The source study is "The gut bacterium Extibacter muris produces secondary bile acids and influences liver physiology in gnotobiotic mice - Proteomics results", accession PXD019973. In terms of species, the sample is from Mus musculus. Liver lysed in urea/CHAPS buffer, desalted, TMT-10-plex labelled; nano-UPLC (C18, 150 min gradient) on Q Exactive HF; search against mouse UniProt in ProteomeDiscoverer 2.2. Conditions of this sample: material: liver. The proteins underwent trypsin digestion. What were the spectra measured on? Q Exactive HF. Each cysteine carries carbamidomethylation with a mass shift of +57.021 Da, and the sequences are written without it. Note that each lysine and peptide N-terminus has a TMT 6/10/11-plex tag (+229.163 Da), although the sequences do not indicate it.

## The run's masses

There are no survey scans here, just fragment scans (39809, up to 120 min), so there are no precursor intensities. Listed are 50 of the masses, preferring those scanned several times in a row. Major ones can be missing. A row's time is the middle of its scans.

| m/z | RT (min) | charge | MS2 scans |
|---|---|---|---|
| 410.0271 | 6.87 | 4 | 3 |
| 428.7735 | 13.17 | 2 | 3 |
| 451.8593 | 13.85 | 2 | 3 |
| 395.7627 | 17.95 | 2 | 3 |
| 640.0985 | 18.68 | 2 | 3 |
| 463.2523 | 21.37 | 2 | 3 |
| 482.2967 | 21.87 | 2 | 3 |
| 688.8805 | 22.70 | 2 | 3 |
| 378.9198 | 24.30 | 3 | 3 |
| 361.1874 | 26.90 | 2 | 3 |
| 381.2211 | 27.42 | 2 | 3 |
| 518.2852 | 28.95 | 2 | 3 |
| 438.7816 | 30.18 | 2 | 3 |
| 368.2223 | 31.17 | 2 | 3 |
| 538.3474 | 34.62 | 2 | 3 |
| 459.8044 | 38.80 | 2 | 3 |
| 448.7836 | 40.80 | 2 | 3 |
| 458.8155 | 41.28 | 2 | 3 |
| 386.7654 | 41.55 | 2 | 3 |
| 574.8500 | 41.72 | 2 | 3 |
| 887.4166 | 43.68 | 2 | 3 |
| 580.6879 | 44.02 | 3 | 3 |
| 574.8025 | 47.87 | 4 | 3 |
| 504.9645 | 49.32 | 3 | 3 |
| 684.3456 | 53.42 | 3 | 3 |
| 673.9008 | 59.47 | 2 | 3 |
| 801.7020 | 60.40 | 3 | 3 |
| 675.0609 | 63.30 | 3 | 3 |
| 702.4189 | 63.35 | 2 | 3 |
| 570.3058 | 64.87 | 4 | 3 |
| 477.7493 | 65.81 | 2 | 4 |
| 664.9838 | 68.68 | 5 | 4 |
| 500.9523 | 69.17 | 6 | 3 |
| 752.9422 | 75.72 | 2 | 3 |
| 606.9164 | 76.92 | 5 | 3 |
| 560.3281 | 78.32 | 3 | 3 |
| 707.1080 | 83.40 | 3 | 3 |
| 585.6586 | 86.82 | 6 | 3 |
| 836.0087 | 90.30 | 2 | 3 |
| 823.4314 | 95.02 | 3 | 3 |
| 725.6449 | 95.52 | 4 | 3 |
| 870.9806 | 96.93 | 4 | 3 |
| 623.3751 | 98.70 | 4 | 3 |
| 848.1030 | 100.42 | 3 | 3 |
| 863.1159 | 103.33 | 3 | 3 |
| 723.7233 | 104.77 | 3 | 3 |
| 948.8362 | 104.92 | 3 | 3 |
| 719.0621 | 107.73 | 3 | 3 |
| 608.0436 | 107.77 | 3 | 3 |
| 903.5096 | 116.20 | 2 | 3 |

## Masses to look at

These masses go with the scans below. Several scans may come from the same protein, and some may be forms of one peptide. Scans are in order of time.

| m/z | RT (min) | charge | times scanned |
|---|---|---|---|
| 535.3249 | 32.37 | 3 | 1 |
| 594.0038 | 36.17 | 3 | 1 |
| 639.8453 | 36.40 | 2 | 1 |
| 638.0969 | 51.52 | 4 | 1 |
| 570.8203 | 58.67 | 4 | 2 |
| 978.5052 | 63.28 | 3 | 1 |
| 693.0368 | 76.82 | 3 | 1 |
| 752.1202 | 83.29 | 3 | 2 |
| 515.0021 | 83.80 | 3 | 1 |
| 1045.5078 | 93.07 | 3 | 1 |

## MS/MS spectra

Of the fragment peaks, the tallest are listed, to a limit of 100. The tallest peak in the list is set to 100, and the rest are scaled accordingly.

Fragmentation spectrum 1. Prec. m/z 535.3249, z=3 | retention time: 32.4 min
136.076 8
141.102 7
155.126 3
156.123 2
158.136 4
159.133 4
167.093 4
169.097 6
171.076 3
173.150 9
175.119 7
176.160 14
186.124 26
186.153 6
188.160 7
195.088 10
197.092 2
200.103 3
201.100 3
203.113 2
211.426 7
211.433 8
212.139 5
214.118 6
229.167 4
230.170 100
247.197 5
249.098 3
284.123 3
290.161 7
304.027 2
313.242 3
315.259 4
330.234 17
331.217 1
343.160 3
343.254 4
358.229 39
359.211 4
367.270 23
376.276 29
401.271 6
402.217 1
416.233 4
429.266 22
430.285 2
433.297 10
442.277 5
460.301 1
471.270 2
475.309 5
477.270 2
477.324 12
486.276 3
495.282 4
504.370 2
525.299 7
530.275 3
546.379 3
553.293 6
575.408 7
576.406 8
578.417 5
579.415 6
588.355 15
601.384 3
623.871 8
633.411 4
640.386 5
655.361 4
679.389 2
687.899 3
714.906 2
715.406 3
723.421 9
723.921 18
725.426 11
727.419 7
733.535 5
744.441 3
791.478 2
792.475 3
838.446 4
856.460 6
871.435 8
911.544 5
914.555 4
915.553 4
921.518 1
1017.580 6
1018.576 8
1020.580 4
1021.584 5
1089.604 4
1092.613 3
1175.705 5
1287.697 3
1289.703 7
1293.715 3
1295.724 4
Peptide matches:
* QAPETDKK (99%)
Assigned peaks: y1 +K (376.276), y2 +K (733.535), y2^2 (367.270), y4^2 +TD (475.309), y6 +PE (1175.705), y6^2 (588.355), y7^2 +A (623.871), b1 +Q (358.229), b2 +A (429.266), b4 +PE (655.361), b6 +TD (871.435), a1 (330.234), a2 (401.271), cleaved tag (230.170)

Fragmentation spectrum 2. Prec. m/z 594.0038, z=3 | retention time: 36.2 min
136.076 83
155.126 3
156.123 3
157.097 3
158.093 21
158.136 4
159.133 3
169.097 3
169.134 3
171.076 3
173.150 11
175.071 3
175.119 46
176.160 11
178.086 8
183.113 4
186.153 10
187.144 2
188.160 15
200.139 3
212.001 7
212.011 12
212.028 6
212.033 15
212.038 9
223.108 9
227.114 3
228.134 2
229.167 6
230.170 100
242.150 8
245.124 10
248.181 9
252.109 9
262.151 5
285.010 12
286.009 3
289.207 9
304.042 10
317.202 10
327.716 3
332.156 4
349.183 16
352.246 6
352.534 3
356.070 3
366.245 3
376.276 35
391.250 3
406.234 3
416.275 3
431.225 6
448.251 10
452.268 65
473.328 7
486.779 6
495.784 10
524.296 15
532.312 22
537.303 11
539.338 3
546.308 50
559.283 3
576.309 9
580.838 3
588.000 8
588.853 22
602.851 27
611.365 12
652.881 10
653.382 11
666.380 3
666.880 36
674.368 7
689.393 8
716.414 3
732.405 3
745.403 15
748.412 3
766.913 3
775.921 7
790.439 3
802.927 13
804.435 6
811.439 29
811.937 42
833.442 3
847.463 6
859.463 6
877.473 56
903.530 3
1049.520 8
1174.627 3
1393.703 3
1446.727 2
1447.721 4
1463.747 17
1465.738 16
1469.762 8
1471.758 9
Peptide matches:
* SGKGDSTLQVSSR (99%)
Assigned peaks: y1 +R (175.119), y2 +S (262.151), y3 +S (349.183), y4 +V (448.251), y5 +Q (576.309), y6 +L (689.393), y7 +T (790.439), y8 +S (877.473), y10 +GD (1049.520), y12^2 +GK (732.405), b1 +S (317.202), b3^2 +GK (366.245), b5 +GD (903.530), b5^2 (452.268), b6^2 +S (495.784), b7^2 +T (546.308), b8^2 +L (602.851), b9^2 +Q (666.880), b10^2 +V (716.414), y1-NH3 (158.093), y2-NH3 (245.124), y3-NH3 (332.156), y4-NH3 (431.225), y5-NH3 (559.283), y8-H2O (859.463), b6-H2O^2 (486.779), b7-H2O^2 (537.303), a1 (289.207), precursor-H2O^3 (588.000), cleaved tag (230.170)

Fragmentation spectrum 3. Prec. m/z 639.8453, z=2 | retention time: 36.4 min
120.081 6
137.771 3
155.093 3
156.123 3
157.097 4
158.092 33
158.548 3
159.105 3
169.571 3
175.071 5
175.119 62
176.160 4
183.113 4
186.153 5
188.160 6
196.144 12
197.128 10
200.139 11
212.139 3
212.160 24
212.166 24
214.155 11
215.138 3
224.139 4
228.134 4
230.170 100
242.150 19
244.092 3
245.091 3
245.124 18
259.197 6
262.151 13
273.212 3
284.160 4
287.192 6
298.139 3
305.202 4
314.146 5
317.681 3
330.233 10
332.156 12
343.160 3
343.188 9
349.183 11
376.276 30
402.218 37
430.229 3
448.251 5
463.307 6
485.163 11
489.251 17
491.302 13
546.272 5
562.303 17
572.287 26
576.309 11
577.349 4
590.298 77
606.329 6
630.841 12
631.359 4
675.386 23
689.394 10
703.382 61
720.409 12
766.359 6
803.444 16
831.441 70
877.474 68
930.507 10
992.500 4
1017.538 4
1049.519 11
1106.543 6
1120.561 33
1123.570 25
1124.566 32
Relative to scan 2, the neutral mass is about 501.31 Da lighter. Shared peaks include scan 2's y1, y2, y3, y4, y5, y6 and y8. Shifted by that mass: that scan's b5 to 402.218 (b2 here).
Peptide matches:
* GDSTLQVSSR (99%)
Assigned peaks: y1 +R (175.119), y2 +S (262.151), y3 +S (349.183), y4 +V (448.251), y5 +Q (576.309), y6 +L (689.394), y8 +ST (877.474), y9 +D (992.500), b1 +G (287.192), b2 +D (402.218), b3 +S (489.251), b4 +T (590.298), b5 +L (703.382), b6 +Q (831.441), b7 +V (930.507), b8 +S (1017.538), y1-NH3 (158.092), y2-NH3 (245.124), y3-NH3 (332.156), b4-H2O (572.287), a1 (259.197), a4 (562.303), a5 (675.386), a6 (803.444), precursor-H2O^2 (630.841), int(SS) (175.071), int(TL-H2O) (197.128), int(QV-CO) (200.139), int(LQ-CO) (214.155), int(TL) (215.138), int(QV) (228.134), int(LQ) (242.150), int(STLQ) (430.229), cleaved tag (230.170)

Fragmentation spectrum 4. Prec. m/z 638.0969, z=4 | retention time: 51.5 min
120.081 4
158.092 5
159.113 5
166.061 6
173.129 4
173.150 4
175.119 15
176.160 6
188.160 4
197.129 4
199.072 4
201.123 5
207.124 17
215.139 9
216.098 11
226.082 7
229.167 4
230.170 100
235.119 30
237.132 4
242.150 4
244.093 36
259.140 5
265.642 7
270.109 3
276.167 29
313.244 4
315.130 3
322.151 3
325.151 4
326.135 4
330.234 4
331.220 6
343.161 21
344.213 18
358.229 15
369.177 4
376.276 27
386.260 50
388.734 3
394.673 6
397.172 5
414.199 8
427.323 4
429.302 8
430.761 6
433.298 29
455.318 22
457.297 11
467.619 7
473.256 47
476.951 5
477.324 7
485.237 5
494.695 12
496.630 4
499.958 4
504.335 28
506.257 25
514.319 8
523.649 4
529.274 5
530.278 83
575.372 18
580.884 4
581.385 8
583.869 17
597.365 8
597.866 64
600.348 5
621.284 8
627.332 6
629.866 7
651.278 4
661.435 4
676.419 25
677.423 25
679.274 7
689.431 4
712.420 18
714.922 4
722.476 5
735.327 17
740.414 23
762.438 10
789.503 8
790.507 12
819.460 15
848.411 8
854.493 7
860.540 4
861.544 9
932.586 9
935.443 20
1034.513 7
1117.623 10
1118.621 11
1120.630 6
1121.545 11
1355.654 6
Peptide matches:
* QDGPLPKPHSVSLNDTETR (99%)
Assigned peaks: y1 +R (175.119), y2 +T (276.167), y4 +TE (506.257), y5 +D (621.284), y6 +N (735.327), y7 +L (848.411), y8 +S (935.443), y9 +V (1034.513), y10 +S (1121.545), y12 +PH (1355.654), b1 +Q (358.229), b2 +D (473.256), b3 +G (530.278), b4 +P (627.332), b5 +L (740.414), b7^2 +PK (597.866), b9^2 +PH (714.922), b9^3 (476.951), y1-NH3 (158.092), y2-NH3 (259.140), b6-H2O (819.460), a1 (330.234), a5 (712.420), int(DGP) (270.109), int(PHS) (322.151), int(LND) (343.161), int(PKPH) (689.431), cleaved tag (230.170)

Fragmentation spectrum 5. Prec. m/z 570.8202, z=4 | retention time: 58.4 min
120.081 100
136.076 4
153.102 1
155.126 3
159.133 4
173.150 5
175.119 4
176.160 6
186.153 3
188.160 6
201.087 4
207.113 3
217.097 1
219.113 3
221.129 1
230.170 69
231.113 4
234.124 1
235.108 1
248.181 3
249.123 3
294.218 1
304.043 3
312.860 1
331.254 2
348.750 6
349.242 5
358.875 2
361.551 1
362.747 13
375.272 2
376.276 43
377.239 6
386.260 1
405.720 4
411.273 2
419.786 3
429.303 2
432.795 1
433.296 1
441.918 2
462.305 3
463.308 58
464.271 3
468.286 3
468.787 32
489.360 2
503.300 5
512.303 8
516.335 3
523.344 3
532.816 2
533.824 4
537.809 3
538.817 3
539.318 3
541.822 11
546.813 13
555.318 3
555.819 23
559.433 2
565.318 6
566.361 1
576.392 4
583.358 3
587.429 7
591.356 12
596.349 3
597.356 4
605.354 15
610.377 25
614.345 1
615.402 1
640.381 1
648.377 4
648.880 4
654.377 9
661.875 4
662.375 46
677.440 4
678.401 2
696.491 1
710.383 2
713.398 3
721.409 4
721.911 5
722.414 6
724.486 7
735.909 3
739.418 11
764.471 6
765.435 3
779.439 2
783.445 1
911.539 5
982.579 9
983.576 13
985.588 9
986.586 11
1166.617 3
Peptide matches:
* KHPDSSVNFAEFSK (99%)
Assigned peaks: y1 +K (376.276), y2 +S (463.308), y3 +F (610.377), y4 +E (739.418), b1 +K (587.429), b1^2 (294.218), b2 +H (724.486), b2^2 (362.747), b3^2 +P (411.273), b4^2 +D (468.787), b4^3 (312.860), b5^2 +S (512.303), b6^2 +S (555.819), b7^2 +V (605.354), b8^2 +N (662.375), b8^3 (441.918), b9^2 +F (735.909), y4-H2O (721.409), b5-H2O^2 (503.300), b6-H2O^2 (546.813), b7-H2O^2 (596.349), a1 (559.433), a2 (696.491), int(AE) (201.087), int(FS-CO) (207.113), int(FS-H2O) (217.097), int(FA) (219.113), int(FS) (235.108), immonium F (120.081), cleaved tag (230.170)

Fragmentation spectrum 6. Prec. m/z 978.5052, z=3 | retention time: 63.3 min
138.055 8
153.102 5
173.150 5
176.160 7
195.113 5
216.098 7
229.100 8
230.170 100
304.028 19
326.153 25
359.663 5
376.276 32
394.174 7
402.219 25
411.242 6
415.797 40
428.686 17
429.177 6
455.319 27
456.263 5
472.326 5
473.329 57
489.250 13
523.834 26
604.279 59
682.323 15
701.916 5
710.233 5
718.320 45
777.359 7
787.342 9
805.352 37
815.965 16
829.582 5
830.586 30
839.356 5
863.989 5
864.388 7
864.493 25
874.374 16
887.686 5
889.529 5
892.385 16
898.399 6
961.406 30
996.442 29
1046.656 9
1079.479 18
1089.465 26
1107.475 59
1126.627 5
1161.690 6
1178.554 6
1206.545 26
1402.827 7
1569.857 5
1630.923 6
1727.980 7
Peptide matches:
* GDSDNSSSQVPPMLQDTDKPK (99%)
Assigned peaks: y1 +K (376.276), y2 +P (473.329), y3 +K (830.586), y3^2 (415.797), y5 +TD (1046.656), y5^2 (523.834), y6 +D (1161.690), y8 +LQ (1402.827), y8^2 (701.916), y10 +PM (1630.923), y10^2 (815.965), y11 +P (1727.980), y11^2 (864.493), b2 +GD (402.219), b3 +S (489.250), b4 +D (604.279), b5 +N (718.320), b6 +S (805.352), b7 +S (892.385), b9 +SQ (1107.475), b10 +V (1206.545), y2-H2O (455.319), b6-H2O (787.342), b7-H2O (874.374), b8-H2O (961.406), b9-H2O (1089.465), a6 (777.359), a7 (864.388), a9 (1079.479), a10 (1178.554), int(PP) (195.113), int(SQ) (216.098), int(PM) (229.100), int(PPM) (326.153), int(PPMLQD) (682.323), cleaved tag (230.170)

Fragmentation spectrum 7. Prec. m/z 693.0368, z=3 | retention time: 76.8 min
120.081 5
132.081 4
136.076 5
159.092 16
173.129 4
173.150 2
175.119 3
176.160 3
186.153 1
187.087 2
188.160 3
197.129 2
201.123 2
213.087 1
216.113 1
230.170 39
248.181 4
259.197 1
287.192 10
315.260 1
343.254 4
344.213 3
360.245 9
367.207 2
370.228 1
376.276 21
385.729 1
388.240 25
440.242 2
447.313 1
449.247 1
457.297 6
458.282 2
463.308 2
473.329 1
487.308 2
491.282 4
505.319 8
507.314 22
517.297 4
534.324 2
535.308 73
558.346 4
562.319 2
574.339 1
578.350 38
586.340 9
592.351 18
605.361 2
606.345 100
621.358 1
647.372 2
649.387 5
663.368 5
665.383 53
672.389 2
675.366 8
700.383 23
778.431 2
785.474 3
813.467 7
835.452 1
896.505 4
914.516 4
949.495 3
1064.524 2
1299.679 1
Peptide matches:
* LNENLTVN[Deamidated]GGGWSEK (99%)
Assigned peaks: y1 +K (376.276), y2 +E (505.319), y3 +S (592.351), y4 +W (778.431), y5 +G (835.452), y7 +GG (949.495), y8 +N[Deamidated] (1064.524), b1 +L (343.254), b2 +N (457.297), b3 +E (586.340), b4 +N (700.383), b5 +L (813.467), b6 +T (914.516), b11 (1299.679), y2-H2O (487.308), y3-H2O (574.339), b6-H2O (896.505), a1 (315.260), a3 (558.346), a4 (672.389), a5 (785.474), immonium W (159.092), cleaved tag (230.170)

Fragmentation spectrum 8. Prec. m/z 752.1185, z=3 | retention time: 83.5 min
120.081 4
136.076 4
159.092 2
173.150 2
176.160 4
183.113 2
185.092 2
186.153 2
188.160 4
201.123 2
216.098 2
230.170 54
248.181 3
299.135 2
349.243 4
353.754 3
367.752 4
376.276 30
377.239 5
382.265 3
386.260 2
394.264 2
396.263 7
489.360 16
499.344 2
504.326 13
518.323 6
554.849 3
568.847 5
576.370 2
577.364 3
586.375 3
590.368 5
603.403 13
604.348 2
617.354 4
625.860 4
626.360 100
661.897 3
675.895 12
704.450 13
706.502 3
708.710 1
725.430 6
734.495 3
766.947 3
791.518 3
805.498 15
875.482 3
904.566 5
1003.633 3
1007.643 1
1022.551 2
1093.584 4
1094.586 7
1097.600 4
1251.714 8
Peptide matches:
* FKGPFTDVVTTNLK (99%)
Assigned peaks: y1 +K (376.276), y2 +L (489.360), y3 +N (603.403), y4 +T (704.450), y5 +T (805.498), y6 +V (904.566), y7 +V (1003.633), b1 +F (377.239), b2 +K (734.495), b2^2 (367.752), b3 +G (791.518), b3^2 (396.263), b5^2 +PF (518.323), b6^2 +T (568.847), b7 +D (1251.714), b7^2 (626.360), b8^2 +V (675.895), b9^2 +V (725.430), y3-NH3 (586.375), b7-H2O^2 (617.354), b10-H2O^2 (766.947), a1 (349.243), a2 (706.502), int(VT-H2O) (183.113), int(VT) (201.123), int(TN) (216.098), immonium F (120.081), cleaved tag (230.170)

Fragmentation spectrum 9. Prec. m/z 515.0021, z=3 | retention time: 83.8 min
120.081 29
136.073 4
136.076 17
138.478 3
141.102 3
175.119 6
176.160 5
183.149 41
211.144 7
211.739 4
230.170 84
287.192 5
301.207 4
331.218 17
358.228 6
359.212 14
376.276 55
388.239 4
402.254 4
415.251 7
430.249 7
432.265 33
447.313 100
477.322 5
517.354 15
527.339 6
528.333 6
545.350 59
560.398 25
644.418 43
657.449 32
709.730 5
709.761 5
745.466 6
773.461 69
Peptide matches:
* TTLVELPIAK (99%)
Assigned peaks: y1 +K (376.276), y2 +A (447.313), y3 +I (560.398), y4 +P (657.449), b1 +T (331.218), b2 +T (432.265), b3 +L (545.350), b4 +V (644.418), b5 +E (773.461), b3-H2O (527.339), a3 (517.354), a5 (745.466), int(LP-CO) (183.149), int(LP) (211.144), cleaved tag (230.170)

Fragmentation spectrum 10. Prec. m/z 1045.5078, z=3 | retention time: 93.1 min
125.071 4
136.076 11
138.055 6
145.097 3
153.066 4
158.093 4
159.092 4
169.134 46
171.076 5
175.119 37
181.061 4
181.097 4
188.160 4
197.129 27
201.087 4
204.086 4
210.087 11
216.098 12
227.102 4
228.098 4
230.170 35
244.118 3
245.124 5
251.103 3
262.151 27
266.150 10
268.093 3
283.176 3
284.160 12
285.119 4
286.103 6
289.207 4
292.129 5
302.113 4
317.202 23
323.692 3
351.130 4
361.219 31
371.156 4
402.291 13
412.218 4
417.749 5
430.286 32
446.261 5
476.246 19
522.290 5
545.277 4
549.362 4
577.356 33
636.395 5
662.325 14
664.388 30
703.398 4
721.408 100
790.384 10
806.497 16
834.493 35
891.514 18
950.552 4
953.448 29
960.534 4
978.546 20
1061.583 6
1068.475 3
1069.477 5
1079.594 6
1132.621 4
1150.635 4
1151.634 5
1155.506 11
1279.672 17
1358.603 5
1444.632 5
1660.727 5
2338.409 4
Peptide matches:
* SIFSGIGSTAEPVSQSTTSDYQWDVSR (99%)
Assigned peaks: y1 +R (175.119), y2 +S (262.151), y3 +V (361.219), y4 +D (476.246), y5 +W (662.325), y6 +Q (790.384), y7 +Y (953.448), y8 +D (1068.475), y9 +S (1155.506), y12 +STT (1444.632), b1 +S (317.202), b2 +I (430.286), b3 +F (577.356), b4 +S (664.388), b5 +G (721.408), b6 +I (834.493), b7 +G (891.514), b8 +S (978.546), b9 +T (1079.594), b10 +A (1150.635), b11 +E (1279.672), y1-NH3 (158.093), y2-NH3 (245.124), b5-H2O (703.398), b8-H2O (960.534), b9-H2O (1061.583), b10-H2O (1132.621), a1 (289.207), a2 (402.291), a3 (549.362), a4 (636.395), a6 (806.497), a8 (950.552), int(PV-CO) (169.134), int(PV) (197.129), int(AE) (201.087), int(SQ) (216.098), int(EP) (227.102), int(PVS-H2O) (266.150), int(PVS) (284.160), int(YQ) (292.129), int(WD) (302.113), int(PVSQ) (412.218), immonium Y (136.076), immonium W (159.092), cleaved tag (230.170), y8 M+1 (1069.477), b10 M+1 (1151.634)

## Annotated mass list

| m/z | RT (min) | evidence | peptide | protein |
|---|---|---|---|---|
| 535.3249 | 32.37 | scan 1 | QAPETDKK | Mtdh |
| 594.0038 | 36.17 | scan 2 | SGKGDSTLQVSSR | Mtdh |
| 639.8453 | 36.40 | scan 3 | GDSTLQVSSR | Mtdh |
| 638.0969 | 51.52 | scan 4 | QDGPLPKPHSVSLNDTETR | Vapa |
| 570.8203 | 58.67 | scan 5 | KHPDSSVNFAEFSK | Hmgb2 |
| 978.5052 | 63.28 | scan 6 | GDSDNSSSQVPPMLQDTDKPK | Mtdh |
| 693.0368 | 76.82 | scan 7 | LNENLTVN[Deamidated]GGGWSEK | Mtdh |
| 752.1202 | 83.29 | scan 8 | FKGPFTDVVTTNLK | Vapa |
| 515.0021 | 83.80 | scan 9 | TTLVELPIAK | Son |
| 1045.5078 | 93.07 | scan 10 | SIFSGIGSTAEPVSQSTTSDYQWDVSR | Mtdh |

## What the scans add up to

- Scans 1, 2, 3, 6, 7 and 10: 6 peptides of Protein LYRIC (Mtdh, Q80WJ7). These scans cover residues 150-157, 261-288, 341-367 and 524-544 of its 579 residues.
- Scans 4 and 8: 2 peptides of Vesicle-associated membrane protein-associated protein A (Vapa, Q9WV55). These scans cover residues 25-38 and 155-173 of its 249 residues.